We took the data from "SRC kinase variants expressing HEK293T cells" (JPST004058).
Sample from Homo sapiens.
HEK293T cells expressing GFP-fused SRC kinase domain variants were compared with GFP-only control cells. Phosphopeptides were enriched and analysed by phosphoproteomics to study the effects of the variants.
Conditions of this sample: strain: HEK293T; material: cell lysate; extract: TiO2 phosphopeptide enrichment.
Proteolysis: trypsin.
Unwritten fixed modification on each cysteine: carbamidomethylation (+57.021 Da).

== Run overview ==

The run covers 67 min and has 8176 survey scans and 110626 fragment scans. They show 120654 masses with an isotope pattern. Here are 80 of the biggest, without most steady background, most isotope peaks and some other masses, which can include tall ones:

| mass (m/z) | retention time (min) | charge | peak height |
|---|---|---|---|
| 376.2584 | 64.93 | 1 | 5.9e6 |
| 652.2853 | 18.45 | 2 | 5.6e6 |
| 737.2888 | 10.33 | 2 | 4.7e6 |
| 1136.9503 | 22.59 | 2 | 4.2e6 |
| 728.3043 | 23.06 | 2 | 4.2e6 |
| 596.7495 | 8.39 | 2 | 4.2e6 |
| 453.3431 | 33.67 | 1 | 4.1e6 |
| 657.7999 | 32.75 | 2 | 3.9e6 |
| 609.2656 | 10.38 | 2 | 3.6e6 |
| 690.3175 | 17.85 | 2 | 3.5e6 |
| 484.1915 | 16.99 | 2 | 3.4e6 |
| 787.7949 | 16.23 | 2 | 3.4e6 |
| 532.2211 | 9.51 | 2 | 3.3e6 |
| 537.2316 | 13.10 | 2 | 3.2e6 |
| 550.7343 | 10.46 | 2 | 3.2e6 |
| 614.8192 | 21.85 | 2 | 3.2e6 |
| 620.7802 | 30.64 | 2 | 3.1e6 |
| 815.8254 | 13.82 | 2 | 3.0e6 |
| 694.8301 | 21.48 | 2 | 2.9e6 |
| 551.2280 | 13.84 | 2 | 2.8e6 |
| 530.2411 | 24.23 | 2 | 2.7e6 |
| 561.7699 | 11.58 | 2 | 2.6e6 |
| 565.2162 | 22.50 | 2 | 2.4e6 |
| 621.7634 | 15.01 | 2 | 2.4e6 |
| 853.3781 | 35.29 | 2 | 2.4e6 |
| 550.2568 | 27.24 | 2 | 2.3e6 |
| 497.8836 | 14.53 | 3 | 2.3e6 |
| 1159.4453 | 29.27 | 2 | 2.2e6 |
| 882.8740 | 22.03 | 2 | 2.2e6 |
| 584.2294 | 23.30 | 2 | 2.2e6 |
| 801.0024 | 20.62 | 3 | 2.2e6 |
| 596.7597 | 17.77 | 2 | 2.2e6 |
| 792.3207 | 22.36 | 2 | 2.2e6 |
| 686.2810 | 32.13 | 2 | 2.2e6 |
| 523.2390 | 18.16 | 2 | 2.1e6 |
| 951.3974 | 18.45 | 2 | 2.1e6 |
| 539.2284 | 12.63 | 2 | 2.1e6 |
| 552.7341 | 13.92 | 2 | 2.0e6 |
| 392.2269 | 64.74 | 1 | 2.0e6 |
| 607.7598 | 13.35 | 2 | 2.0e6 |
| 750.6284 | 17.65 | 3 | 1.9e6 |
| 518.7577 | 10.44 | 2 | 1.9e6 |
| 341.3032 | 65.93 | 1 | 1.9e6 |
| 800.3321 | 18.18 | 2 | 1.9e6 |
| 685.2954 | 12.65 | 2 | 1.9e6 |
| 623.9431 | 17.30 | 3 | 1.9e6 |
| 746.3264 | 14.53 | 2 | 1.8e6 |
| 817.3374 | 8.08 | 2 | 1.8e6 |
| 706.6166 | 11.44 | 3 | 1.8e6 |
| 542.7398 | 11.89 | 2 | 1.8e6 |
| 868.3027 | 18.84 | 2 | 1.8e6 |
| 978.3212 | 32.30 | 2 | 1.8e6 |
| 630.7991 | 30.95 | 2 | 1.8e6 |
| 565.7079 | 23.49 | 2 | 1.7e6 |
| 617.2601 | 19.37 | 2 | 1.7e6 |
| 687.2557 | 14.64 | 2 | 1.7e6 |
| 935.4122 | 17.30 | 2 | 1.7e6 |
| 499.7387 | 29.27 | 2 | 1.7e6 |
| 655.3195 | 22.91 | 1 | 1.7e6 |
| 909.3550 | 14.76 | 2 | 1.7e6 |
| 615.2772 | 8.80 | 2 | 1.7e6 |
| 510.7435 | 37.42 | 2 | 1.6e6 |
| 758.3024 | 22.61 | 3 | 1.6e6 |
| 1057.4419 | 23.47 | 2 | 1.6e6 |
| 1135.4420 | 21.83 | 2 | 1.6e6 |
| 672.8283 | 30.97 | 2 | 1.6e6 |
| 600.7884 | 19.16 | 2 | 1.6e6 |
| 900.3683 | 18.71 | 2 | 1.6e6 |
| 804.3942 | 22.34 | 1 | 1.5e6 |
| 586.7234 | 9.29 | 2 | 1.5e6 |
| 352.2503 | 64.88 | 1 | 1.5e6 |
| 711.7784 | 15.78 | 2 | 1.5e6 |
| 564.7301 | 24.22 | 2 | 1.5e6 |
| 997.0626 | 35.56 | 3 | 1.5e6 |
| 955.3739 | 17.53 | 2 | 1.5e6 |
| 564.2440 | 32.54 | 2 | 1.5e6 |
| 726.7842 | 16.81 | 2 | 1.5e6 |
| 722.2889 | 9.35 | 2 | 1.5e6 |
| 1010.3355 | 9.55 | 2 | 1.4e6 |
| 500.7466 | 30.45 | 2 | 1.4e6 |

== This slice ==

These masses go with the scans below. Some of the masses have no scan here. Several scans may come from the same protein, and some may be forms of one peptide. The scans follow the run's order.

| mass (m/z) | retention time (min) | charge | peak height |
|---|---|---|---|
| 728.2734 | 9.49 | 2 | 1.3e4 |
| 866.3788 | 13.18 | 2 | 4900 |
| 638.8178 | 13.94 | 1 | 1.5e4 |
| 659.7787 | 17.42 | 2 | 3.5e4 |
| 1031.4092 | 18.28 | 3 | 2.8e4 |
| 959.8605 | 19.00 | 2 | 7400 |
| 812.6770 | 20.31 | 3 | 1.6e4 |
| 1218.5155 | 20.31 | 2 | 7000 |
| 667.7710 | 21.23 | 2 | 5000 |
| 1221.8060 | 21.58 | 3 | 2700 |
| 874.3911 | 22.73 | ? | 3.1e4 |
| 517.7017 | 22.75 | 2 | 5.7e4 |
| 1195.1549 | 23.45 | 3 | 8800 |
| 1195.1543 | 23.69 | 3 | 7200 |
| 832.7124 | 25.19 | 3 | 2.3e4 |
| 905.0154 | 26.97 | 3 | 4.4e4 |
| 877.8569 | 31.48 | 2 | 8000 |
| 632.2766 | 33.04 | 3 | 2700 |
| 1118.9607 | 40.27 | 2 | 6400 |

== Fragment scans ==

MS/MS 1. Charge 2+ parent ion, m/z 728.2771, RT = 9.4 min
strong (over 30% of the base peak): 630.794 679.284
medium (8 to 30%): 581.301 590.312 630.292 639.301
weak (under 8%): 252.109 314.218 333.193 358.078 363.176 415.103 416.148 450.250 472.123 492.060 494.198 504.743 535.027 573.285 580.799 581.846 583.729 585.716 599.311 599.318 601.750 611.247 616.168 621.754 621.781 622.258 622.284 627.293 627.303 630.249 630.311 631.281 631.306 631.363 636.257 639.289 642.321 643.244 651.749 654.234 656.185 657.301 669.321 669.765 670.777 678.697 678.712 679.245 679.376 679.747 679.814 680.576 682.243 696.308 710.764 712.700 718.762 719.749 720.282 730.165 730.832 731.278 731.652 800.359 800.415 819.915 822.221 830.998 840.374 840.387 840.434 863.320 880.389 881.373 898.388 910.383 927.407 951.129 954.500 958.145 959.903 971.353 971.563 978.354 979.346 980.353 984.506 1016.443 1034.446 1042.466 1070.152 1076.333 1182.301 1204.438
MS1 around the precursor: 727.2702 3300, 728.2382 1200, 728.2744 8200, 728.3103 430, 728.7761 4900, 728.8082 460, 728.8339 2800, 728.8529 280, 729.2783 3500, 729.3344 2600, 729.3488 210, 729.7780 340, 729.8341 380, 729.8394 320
Candidate peptides:
1. GGY(+79.97)GGGSGGGSSYQGK - 45%
From: Interleukin enhancer-binding factor 3 (ILF3, Q12906), if the peptide is right
Annotation: 679.284 -> precursor-H3PO4^2; 840.387 -> y9; 358.078 -> b3; 472.123 -> b5; 415.103 -> b4; 927.407 -> y10; 616.168 -> b7; 669.321 -> y6; 910.383 -> y10-NH3

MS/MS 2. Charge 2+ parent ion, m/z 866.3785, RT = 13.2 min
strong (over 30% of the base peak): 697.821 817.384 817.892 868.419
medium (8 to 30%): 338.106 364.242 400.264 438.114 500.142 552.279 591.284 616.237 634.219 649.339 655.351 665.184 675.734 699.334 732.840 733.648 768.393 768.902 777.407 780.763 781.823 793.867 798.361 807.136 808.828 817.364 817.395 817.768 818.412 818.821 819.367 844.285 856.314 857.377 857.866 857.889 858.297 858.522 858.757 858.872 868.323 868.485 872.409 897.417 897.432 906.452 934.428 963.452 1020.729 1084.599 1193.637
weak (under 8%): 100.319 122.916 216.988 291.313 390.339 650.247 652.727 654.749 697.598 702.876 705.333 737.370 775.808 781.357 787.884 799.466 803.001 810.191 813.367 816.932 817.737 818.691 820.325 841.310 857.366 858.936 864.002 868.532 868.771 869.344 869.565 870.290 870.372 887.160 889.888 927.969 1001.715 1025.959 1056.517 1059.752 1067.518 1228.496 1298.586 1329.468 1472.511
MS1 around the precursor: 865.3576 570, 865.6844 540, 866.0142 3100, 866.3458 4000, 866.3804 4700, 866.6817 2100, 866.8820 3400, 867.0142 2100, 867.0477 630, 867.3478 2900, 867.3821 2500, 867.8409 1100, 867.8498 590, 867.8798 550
Candidate peptides:
1. VAS(+79.97)PSQGQVGSSS(+79.97)PKR - 60%
2. VAS(+79.97)PSQGQVGS(+79.97)SSPKR - 20%
3. VAS(+79.97)PSQGQVGSS(+79.97)SPKR - 10%
Too few site-determining ions to place the modification firmly.
From: Plakophilin-4 (PKP4, Q99569)
Annotation, taking the likeliest candidate: 817.384 -> precursor-H3PO4^2; 697.821 -> y13^2; 400.264 -> y3; 552.279 -> b6-H3PO4; 897.417 -> y8; 798.361 -> y7; 857.866 -> precursor-NH3^2; 857.377 -> precursor-H2O^2; 338.106 -> b3; 1067.518 -> b12-H3PO4; 650.247 -> b6; 737.370 -> b8-H3PO4

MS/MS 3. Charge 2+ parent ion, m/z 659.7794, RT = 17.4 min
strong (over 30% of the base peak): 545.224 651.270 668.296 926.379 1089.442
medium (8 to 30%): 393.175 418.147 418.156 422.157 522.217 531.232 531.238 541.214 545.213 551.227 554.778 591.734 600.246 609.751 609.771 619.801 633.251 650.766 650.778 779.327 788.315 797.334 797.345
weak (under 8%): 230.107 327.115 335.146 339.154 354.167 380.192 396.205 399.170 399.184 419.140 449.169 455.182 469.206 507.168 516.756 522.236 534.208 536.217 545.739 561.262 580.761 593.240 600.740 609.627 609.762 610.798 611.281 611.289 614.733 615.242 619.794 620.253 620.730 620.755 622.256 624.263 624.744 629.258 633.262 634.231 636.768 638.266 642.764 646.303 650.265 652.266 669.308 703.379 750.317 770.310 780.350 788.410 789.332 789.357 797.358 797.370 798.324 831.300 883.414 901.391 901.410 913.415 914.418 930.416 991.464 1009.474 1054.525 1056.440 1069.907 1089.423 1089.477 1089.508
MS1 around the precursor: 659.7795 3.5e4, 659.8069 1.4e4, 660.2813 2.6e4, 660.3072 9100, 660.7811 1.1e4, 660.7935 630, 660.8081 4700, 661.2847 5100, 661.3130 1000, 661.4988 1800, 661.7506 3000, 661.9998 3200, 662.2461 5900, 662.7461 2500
Candidate peptides:
1. TQYEEHIY(+79.97)R - 99%
From: Paired amphipathic helix protein Sin3a (SIN3A, Q96ST3)
Annotation: 1089.442 -> y7; 545.224 -> y7^2; 668.296 -> y4; 926.379 -> y6; 651.270 -> b5; 650.766 -> precursor-H2O^2; 633.251 -> b5-H2O; 531.232 -> y3; 779.327 -> y5-H2O; 797.334 -> y5; 418.147 -> y2; 600.246 -> y8-H2O^2; 788.315 -> b6; 393.175 -> b3; 422.157 -> int YEE; 522.217 -> b4; 536.217 -> y7-H2O^2; 600.740 -> y8-NH3^2; 455.182 -> y6-NH3^2; 901.410 -> b7; 770.310 -> b6-H2O; 399.170 -> y5^2; 380.192 -> int EHI; 610.798 -> precursor-H3PO4^2; 634.231 -> b5-NH3

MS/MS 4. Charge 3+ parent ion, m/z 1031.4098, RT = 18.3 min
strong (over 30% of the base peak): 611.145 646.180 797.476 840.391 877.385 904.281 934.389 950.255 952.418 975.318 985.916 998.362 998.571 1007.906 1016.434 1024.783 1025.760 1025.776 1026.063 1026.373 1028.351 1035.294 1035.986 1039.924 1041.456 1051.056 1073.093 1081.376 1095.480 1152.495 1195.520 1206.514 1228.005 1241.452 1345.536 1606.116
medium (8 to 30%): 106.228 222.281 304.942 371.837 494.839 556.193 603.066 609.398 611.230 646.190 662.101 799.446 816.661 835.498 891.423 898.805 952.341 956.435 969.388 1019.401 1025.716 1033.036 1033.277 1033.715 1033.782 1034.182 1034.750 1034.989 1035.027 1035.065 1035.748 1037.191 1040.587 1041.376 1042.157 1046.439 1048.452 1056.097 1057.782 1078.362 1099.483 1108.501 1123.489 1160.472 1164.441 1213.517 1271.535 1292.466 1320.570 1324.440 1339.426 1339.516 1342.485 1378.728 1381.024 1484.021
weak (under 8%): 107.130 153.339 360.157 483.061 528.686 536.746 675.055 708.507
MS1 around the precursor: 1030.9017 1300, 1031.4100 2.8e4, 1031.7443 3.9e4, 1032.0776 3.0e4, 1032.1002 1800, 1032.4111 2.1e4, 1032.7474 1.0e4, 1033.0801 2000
Candidate peptides:
1. SGGNSY(+79.97)GSGGASYNPGSHGGYGGGSGGGSSYQGK - 90%
From: Interleukin enhancer-binding factor 3 (ILF3, Q12906)
Annotation: 1026.373 -> b22^2; 877.385 -> y20^2; 934.389 -> y21^2; 1041.456 -> y12; 1195.520 -> y27^2; 840.391 -> y9; 975.318 -> b11; 1345.536 -> y29^2; 904.281 -> b10; 646.190 -> b6; 1025.716 -> precursor-NH3^3; 1123.489 -> y25^2; 1381.024 -> b31^2

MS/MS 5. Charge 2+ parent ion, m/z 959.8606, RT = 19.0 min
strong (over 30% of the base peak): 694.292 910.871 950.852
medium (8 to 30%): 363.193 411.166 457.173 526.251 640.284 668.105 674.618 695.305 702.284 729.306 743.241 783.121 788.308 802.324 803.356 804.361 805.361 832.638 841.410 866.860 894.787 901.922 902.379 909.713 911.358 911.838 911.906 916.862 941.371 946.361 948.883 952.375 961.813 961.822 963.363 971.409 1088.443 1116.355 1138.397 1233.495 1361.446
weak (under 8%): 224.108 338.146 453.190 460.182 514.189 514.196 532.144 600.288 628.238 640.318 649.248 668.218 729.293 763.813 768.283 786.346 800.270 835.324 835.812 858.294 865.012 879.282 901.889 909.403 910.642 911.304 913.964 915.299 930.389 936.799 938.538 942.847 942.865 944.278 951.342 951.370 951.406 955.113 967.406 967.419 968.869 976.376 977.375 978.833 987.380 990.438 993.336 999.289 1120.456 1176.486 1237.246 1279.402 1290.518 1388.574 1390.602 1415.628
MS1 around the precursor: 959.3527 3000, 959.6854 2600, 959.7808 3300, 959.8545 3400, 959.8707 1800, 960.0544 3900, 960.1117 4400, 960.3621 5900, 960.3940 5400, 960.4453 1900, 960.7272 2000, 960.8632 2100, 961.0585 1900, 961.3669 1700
Candidate peptides:
1. SY(+79.97)NSPGGGGGSDYNYESK - 45%
2. SYNS(+79.97)PGGGGGSDYNYESK - 45%
3. S(+79.97)YNSPGGGGGSDYNYESK - 10%
Too few site-determining ions to place the modification firmly.
From: Interleukin enhancer-binding factor 3 (ILF3, Q12906)
Annotation, taking the likeliest candidate: 910.871 -> precursor-H3PO4^2; 950.852 -> precursor-H2O^2; 694.292 -> y14^2; 526.251 -> y4; 640.284 -> y5; 804.361 -> y6 13C; 805.361 -> y6 13C2; 803.356 -> y6; 743.241 -> b7; 1233.495 -> y12; 363.193 -> y3; 1116.355 -> b12; 668.218 -> b6-H2O; 729.293 -> y15-NH3^2; 532.144 -> b4; 800.270 -> b8; 951.342 -> precursor-NH3^2; 1279.402 -> b13; 1290.518 -> y13; 1176.486 -> y11

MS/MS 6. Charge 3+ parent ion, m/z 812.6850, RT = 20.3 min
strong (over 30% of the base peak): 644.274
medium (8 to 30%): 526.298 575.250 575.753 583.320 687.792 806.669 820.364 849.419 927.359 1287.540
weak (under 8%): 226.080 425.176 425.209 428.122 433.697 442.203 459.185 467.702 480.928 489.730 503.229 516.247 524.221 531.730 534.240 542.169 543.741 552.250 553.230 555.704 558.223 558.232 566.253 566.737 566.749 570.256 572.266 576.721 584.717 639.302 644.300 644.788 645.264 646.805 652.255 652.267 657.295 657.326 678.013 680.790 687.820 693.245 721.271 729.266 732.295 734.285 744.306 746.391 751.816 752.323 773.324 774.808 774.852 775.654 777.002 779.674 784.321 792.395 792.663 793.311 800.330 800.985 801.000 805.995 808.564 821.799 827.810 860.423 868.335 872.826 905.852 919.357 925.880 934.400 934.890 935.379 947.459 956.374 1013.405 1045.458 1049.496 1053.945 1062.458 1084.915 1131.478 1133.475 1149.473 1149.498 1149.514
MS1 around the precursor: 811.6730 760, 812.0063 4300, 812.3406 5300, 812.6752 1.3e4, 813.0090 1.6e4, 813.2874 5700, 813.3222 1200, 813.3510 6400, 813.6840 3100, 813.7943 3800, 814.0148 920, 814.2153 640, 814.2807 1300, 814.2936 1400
Candidate peptides:
1. QGQQQSYNQSPY(+79.97)SNYGPPQGK - 98%
From: Interleukin enhancer-binding factor 3 (ILF3, Q12906)
Annotation: 644.274 -> y11^2; 687.792 -> y12^2; 526.298 -> y5; 1287.540 -> y11; 583.320 -> y6; 806.669 -> precursor-H2O^3; 820.364 -> b7; 746.391 -> y7; 1149.498 -> b10; 800.330 -> y14-NH3^2; 425.176 -> b4-NH3; 657.295 -> b6; 442.203 -> b4; 934.400 -> b8; 752.323 -> y13^2 13C; 570.256 -> b5; 1131.478 -> b10-H2O; 552.250 -> b5-H2O; 860.423 -> y8; 428.122 -> int SPY(+79.97); 1062.458 -> b9; 553.230 -> b5-NH3; 947.459 -> y9; 751.816 -> y13^2

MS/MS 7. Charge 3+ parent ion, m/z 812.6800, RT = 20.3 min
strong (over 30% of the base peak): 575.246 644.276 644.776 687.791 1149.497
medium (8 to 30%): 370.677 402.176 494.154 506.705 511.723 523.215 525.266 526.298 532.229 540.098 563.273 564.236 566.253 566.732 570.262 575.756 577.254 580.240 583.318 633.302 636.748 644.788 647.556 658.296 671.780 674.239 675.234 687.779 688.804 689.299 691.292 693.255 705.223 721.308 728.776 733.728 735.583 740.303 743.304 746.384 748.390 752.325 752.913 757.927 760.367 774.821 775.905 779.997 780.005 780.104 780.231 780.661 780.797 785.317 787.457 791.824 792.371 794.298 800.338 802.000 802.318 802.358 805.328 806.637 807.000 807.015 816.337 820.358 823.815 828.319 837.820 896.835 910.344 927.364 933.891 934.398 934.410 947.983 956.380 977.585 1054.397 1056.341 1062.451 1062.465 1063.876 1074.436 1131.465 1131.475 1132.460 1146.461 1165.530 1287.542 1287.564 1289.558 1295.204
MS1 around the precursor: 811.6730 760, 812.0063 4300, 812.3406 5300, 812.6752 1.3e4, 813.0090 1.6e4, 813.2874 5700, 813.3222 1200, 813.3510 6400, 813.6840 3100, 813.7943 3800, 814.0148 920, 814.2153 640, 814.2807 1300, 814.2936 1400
Same precursor as scan 6 and at about the same time. Shared peaks include scan 6's b9, b10, y5, y6, y7, y11, y11^2 and y12^2.
Candidate peptides:
1. QGQQQSYNQSPY(+79.97)SNYGPPQGK - 85%
From: Interleukin enhancer-binding factor 3 (ILF3, Q12906)
Annotation: 644.776 -> y11^2 13C; 644.276 -> y11^2; 1149.497 -> b10; 687.791 -> y12^2; 934.398 -> b8; 570.262 -> b5; 807.000 -> precursor-NH3^3; 800.338 -> y14-NH3^2; 583.318 -> y6; 1062.465 -> b9; 820.358 -> b7; 1287.542 -> y11; 1131.475 -> b10-H2O; 526.298 -> y5; 743.304 -> y13-NH3^2; 1132.460 -> b10-NH3; 746.384 -> y7; 802.358 -> b7-H2O; 933.891 -> y16^2

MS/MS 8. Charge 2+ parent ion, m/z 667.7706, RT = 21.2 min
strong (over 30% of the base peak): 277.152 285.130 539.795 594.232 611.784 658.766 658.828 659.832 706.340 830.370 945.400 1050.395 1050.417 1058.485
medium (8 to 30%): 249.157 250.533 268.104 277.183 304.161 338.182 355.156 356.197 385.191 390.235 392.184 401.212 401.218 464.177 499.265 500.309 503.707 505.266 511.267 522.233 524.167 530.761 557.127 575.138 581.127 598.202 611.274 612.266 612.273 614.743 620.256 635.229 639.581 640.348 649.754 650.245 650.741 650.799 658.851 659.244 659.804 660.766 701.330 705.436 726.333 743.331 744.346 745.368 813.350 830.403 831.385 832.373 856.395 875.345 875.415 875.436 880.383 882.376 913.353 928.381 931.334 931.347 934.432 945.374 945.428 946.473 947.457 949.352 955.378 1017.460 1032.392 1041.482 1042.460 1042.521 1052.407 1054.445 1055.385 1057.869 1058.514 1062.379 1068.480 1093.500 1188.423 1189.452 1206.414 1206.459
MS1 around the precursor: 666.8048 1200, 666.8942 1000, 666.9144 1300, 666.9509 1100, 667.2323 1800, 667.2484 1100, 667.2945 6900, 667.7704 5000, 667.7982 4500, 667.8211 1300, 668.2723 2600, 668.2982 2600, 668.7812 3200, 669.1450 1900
Candidate peptides:
1. FHTLDSY(+79.97)EDK - 98%
From: Probable splicing factor YJU2B (YJU2B, P13994)
Annotation: 658.766 -> precursor-H2O^2; 1050.395 -> y8; 594.232 -> y9^2; 285.130 -> b2; 659.244 -> precursor-NH3^2; 701.330 -> b6; 1032.392 -> y8-H2O; 931.347 -> y7-H2O; 499.265 -> b4; 949.352 -> y7; 1055.385 -> b8-H2O; 1188.423 -> b9

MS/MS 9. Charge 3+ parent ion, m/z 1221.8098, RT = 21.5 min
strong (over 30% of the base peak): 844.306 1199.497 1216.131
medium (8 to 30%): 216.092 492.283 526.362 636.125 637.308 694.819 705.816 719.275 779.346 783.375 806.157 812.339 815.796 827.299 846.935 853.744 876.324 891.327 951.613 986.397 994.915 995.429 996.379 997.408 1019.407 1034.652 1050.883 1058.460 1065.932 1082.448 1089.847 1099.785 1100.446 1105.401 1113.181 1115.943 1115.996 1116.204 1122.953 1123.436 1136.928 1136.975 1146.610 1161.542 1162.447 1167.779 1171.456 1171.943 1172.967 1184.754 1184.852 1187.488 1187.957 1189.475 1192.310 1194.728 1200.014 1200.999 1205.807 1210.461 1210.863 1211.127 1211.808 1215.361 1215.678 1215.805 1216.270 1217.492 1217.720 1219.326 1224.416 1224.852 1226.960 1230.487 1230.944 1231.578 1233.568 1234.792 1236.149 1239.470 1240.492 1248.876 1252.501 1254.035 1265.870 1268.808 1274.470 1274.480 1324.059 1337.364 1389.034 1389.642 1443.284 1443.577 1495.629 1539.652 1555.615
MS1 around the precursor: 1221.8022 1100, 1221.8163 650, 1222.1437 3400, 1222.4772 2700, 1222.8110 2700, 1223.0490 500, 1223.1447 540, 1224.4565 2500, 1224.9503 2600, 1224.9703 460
Candidate peptides:
1. QGGYSQSNYNSPGSGQNYSGPPSSY(+79.97)QSSQGGY(+79.97)GR - 30%
2. QGGY(+79.97)SQSNYNSPGSGQNYSGPPSSYQSSQGGY(+79.97)GR - 5%
Too few site-determining ions to place the modification firmly.
From: Interleukin enhancer-binding factor 3 (ILF3, Q12906), if the peptide is right
Annotation, taking the likeliest candidate: 1216.131 -> precursor-NH3^3; 844.306 -> y15^2; 1239.470 -> y23^2; 891.327 -> y8; 1274.480 -> y24-NH3^2; 1215.805 -> precursor-H2O^3; 1230.944 -> y23-NH3^2; 1230.487 -> y23-H2O^2; 1019.407 -> y9; 815.796 -> y14^2; 1162.447 -> y21^2

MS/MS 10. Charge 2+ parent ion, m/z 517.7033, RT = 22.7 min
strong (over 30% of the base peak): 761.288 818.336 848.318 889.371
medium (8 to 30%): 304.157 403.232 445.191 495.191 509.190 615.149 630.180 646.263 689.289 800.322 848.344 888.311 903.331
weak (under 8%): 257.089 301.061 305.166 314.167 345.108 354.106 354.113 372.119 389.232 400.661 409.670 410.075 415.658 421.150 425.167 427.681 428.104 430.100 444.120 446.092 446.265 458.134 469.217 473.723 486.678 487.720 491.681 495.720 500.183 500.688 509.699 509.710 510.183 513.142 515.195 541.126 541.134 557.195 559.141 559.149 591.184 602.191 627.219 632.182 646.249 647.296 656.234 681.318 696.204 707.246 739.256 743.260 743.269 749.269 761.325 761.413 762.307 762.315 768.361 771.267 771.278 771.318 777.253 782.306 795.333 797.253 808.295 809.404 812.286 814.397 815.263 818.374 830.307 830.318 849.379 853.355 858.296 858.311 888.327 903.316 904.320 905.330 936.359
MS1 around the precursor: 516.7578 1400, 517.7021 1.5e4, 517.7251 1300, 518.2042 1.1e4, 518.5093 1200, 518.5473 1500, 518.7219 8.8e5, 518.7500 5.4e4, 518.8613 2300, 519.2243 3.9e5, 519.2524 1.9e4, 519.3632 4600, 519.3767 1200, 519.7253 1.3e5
Candidate peptides:
1. WSDY(+79.97)VER - 99%
From: Paired amphipathic helix protein Sin3a (SIN3A, Q96ST3)
Annotation: 848.318 -> y6; 761.288 -> y5; 509.190 -> precursor-NH3^2; 646.263 -> y4; 403.232 -> y3; 304.157 -> y2; 830.307 -> y6-H2O; 632.182 -> b4; 458.134 -> int DY(+79.97)V; 743.269 -> y5-H2O; 415.658 -> y6-H2O^2

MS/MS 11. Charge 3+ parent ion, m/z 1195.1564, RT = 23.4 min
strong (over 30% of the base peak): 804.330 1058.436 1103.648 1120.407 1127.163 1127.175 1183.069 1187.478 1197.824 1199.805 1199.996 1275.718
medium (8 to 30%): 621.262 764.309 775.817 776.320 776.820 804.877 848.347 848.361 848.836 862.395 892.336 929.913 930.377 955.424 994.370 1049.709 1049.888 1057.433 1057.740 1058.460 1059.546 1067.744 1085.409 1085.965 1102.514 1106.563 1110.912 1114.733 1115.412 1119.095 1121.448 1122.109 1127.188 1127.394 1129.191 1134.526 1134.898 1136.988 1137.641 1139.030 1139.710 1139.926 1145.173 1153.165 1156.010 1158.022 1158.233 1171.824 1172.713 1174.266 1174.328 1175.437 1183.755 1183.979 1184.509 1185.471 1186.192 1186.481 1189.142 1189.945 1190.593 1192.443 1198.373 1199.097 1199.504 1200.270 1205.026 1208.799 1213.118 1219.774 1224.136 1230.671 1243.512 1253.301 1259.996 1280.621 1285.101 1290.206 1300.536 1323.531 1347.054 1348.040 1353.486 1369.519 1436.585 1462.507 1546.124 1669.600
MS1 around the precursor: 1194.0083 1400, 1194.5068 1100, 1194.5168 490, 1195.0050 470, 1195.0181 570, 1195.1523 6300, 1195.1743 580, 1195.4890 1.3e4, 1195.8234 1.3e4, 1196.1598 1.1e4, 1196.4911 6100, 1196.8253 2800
Candidate peptides:
1. QGGYSQSNYNSPGSGQNYSGPPSSY(+79.97)QSSQGGYGR - 25%
2. QGGYSQSNYNSPGSGQNYSGPPSSYQSSQGGY(+79.97)GR - 10%
3. QGGYSQSNYNSPGSGQNYSGPPSSYQSS(+79.97)QGGYGR - 10%
4. QGGYSQSNYNSPGSGQNYSGPPSSYQS(+79.97)SQGGYGR - 5%
Too few site-determining ions to place the modification firmly.
From: Interleukin enhancer-binding factor 3 (ILF3, Q12906), if the peptide is right
Annotation, taking the likeliest candidate: 804.330 -> y15^2; 1199.996 -> y23^2 13C; 776.820 -> y14^2 13C2; 1189.142 -> precursor-H2O^3; 621.262 -> b6; 776.320 -> y14^2 13C; 1199.504 -> y23^2; 775.817 -> y14^2; 1186.481 -> b11; 1323.531 -> b13-NH3; 1546.124 -> y29^2

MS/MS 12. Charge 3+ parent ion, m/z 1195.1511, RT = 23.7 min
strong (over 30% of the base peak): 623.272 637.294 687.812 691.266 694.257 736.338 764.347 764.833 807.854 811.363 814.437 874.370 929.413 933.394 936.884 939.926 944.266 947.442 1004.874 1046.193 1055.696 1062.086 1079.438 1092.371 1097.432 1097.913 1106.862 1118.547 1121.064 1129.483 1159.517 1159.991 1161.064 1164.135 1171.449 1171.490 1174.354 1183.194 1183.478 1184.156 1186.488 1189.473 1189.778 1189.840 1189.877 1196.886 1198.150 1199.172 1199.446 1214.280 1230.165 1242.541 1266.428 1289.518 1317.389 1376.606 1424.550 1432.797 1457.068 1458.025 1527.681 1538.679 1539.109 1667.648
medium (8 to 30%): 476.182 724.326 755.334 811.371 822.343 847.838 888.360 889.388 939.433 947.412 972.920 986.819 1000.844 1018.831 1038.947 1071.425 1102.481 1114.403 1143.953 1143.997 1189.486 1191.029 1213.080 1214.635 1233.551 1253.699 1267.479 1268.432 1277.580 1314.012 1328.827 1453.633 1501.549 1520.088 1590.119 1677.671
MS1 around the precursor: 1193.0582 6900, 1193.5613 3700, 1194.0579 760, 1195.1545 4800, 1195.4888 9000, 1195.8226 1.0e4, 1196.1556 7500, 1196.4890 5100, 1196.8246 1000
Candidate peptides:
1. QGGYSQSNY(+79.97)NSPGSGQNYSGPPSSYQSSQGGYGR - 85%
From: Interleukin enhancer-binding factor 3 (ILF3, Q12906)
Annotation: 764.347 -> y15^2; 1159.517 -> y23^2; 1189.473 -> precursor-NH3^3; 1171.490 -> y11-H2O; 1527.681 -> y15; 1266.428 -> b11; 807.854 -> y16^2; 637.294 -> y6; 691.266 -> b7-NH3; 811.371 -> y8; 822.343 -> b8; 476.182 -> b5-NH3; 755.334 -> y15-H2O^2; 1453.633 -> y14-NH3; 889.388 -> y17^2; 1102.481 -> y10; 939.433 -> y9; 724.326 -> y7; 1038.947 -> y20^2

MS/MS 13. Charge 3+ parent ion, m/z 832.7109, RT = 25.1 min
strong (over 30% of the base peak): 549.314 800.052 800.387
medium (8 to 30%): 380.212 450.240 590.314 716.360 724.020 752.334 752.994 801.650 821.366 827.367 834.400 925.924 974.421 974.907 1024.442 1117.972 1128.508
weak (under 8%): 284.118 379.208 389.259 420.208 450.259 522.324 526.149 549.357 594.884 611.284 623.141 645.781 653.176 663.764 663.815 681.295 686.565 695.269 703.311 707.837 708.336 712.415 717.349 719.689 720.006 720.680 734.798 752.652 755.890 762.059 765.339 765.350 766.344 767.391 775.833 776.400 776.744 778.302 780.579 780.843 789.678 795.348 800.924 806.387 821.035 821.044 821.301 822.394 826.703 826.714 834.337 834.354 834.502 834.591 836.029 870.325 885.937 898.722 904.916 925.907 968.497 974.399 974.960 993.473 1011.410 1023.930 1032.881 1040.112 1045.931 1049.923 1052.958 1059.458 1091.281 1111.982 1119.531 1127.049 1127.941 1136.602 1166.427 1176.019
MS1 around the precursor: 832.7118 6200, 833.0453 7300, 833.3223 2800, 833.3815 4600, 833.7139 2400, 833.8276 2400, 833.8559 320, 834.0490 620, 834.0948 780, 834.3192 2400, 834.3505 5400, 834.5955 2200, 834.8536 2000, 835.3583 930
Candidate peptides:
1. LQHAVPADDGTTRS(+79.97)PS(+79.97)IDSIQK - 65%
2. LQHAVPADDGTT(+79.97)RSPS(+79.97)IDSIQK - 5%
3. LQHAVPADDGT(+79.97)TRSPS(+79.97)IDSIQK - 5%
4. LQHAVPADDGTT(+79.97)RS(+79.97)PSIDSIQK - 5%
Too few site-determining ions to place the modification firmly.
From: Plakophilin-4 (PKP4, Q99569)
Annotation, taking the likeliest candidate: 800.387 -> precursor-H3PO4^3 13C; 800.052 -> precursor-H3PO4^3; 549.314 -> b5; 590.314 -> y5; 450.240 -> b4; 716.360 -> b14-H3PO4^2; 766.344 -> y13-H2O^2; 904.916 -> b17-H3PO4^2; 379.208 -> b3; 645.781 -> y10^2; 1011.410 -> b18^2; 1059.458 -> y19^2; 765.339 -> b14^2; 974.399 -> y17^2; 974.960 -> y18-H3PO4^2; 1045.931 -> b19-H2O^2; 826.703 -> precursor-H2O^3; 1023.930 -> y18^2

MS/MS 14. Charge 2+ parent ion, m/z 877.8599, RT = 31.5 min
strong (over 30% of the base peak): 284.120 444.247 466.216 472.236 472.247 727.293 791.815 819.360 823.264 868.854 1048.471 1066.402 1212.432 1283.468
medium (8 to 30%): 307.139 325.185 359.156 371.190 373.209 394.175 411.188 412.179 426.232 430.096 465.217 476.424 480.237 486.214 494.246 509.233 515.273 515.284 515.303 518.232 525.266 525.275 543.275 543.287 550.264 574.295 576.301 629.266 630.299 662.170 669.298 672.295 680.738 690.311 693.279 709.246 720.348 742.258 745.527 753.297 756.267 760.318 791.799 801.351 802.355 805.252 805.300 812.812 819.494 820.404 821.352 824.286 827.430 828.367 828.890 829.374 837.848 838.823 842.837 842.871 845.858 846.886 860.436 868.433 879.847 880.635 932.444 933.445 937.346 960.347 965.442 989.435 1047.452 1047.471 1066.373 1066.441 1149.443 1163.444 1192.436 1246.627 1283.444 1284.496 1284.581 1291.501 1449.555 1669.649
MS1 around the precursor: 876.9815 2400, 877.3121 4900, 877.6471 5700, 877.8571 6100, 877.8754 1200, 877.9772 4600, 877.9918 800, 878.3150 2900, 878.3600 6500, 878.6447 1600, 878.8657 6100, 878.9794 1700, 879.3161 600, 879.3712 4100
Candidate peptides:
1. ATEGIAM(+15.99)EIDY(+79.97)ASCK - 99%
From: Paired amphipathic helix protein Sin3a (SIN3A, Q96ST3)
Annotation: 868.854 -> precursor-H2O^2; 823.264 -> y6; 727.293 -> y12^2; 444.247 -> a5; 791.815 -> y13^2; 1212.432 -> y9; 1283.468 -> y10; 819.360 -> b8; 472.236 -> b5; 284.120 -> b3-H2O; 543.275 -> b6; 359.156 -> b4; 515.284 -> a6; 845.858 -> precursor-CH4SO^2; 307.139 -> y2; 525.266 -> b6-H2O; 1047.471 -> b10; 371.190 -> int EGIA; 465.217 -> y4; 394.175 -> y3; 805.252 -> y6-H2O; 932.444 -> b9; 672.295 -> b7-H2O; 801.351 -> b8-H2O; 690.311 -> b7

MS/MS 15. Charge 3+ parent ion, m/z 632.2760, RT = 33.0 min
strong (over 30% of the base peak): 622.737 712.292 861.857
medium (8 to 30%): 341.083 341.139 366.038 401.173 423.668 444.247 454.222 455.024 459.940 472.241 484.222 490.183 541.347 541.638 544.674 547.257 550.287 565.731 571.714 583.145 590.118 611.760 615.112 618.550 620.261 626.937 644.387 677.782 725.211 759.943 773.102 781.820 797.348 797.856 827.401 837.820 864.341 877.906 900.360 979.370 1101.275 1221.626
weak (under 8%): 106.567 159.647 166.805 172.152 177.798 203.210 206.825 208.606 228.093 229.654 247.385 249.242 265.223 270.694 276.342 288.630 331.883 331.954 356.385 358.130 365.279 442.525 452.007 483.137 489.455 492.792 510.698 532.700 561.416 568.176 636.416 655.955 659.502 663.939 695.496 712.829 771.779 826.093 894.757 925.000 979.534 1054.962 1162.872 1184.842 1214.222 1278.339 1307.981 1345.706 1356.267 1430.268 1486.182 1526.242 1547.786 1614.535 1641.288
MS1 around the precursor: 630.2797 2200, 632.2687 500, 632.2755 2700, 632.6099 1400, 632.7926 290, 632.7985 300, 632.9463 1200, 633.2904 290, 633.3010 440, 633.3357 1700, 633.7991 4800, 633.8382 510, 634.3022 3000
Relative to scan 14, the neutral mass is about 140.10 Da heavier. The peaks in common include scan 14's b5. Moved by the same mass, divided by the ion's charge: scan 14's y12^2 to 797.348 (y13^2 here), y13^2 to 861.857 (y14^2 here).
Candidate peptides:
1. ATEGIAMEIDY(+79.97)ASCKR - 90%
From: Paired amphipathic helix protein Sin3a (SIN3A, Q96ST3)
Annotation: 712.292 -> y11^2; 861.857 -> y14^2; 797.856 -> y13^2 13C; 979.370 -> y7; 341.139 -> b4-H2O; 423.668 -> y6-H2O^2; 444.247 -> a5; 490.183 -> y7^2; 797.348 -> y13^2; 472.241 -> b5; 550.287 -> y4; 454.222 -> b5-H2O; 864.341 -> y6

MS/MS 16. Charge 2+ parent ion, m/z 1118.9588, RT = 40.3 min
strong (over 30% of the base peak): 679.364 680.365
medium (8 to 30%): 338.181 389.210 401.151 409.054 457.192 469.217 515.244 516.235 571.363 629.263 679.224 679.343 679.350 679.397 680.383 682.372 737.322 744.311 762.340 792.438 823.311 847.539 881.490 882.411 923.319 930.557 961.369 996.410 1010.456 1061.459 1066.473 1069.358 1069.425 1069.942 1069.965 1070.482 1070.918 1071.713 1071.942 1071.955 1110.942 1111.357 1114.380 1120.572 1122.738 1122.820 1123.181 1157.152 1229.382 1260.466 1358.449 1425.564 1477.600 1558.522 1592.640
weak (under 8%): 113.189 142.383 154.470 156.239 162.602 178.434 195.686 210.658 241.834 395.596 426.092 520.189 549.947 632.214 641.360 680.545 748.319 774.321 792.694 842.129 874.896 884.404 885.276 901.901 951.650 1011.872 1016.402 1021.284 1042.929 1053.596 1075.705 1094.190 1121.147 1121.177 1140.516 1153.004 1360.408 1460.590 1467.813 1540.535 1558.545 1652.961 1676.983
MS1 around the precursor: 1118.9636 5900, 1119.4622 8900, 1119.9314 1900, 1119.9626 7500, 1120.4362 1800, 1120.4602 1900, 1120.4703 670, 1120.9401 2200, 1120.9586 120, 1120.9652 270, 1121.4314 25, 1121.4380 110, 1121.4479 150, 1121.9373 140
Candidate peptides: none found

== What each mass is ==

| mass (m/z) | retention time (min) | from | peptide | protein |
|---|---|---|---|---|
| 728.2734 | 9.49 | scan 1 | GGY(+79.97)GGGSGGGSSYQGK (only a guess) | ILF3, if the peptide is right |
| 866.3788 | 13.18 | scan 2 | VAS(+79.97)PSQGQVGSSS(+79.97)PKR (site uncertain) | PKP4 |
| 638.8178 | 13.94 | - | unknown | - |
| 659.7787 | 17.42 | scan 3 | TQYEEHIY(+79.97)R | SIN3A |
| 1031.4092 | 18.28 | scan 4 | SGGNSY(+79.97)GSGGASYNPGSHGGYGGGSGGGSSYQGK | ILF3 |
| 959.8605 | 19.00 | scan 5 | SY(+79.97)NSPGGGGGSDYNYESK (site uncertain) | ILF3 |
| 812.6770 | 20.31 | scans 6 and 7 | QGQQQSYNQSPY(+79.97)SNYGPPQGK | ILF3 |
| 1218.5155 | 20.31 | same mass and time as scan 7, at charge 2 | QGQQQSYNQSPY(+79.97)SNYGPPQGK | ILF3 |
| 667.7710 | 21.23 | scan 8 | FHTLDSY(+79.97)EDK | YJU2B |
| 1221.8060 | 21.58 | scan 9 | QGGYSQSNYNSPGSGQNYSGPPSSY(+79.97)QSSQGGY(+79.97)GR (only a guess) | ILF3, if the peptide is right |
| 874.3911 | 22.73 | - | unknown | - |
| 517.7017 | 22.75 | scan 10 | WSDY(+79.97)VER | SIN3A |
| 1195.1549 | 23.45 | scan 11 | QGGYSQSNYNSPGSGQNYSGPPSSY(+79.97)QSSQGGYGR (only a guess) | ILF3, if the peptide is right |
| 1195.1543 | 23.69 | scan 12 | QGGYSQSNY(+79.97)NSPGSGQNYSGPPSSYQSSQGGYGR | ILF3 |
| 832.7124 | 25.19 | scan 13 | LQHAVPADDGTTRS(+79.97)PS(+79.97)IDSIQK (site uncertain) | PKP4 |
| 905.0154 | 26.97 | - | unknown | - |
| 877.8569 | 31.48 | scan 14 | ATEGIAM(+15.99)EIDY(+79.97)ASCK | SIN3A |
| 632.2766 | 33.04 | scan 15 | ATEGIAMEIDY(+79.97)ASCKR | SIN3A |
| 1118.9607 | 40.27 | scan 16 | unknown | - |

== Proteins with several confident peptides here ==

- Scans 2 and 13: 2 peptides of Plakophilin-4 (PKP4, Q99569). These scans cover residues 325-340 and 497-518 of its 1192 residues.
- Scans 3, 10, 14 and 15: 4 peptides of Paired amphipathic helix protein Sin3a (SIN3A, Q96ST3). These scans cover residues 538-553, 603-611 and 1098-1104 of its 1273 residues.
- Scans 4, 5, 6, 7 and 12: 4 peptides of Interleukin enhancer-binding factor 3 (ILF3, Q12906). These scans cover residues 753-773, 789-806 and 816-883 of its 894 residues. Scans 1, 9 and 11 may belong here too.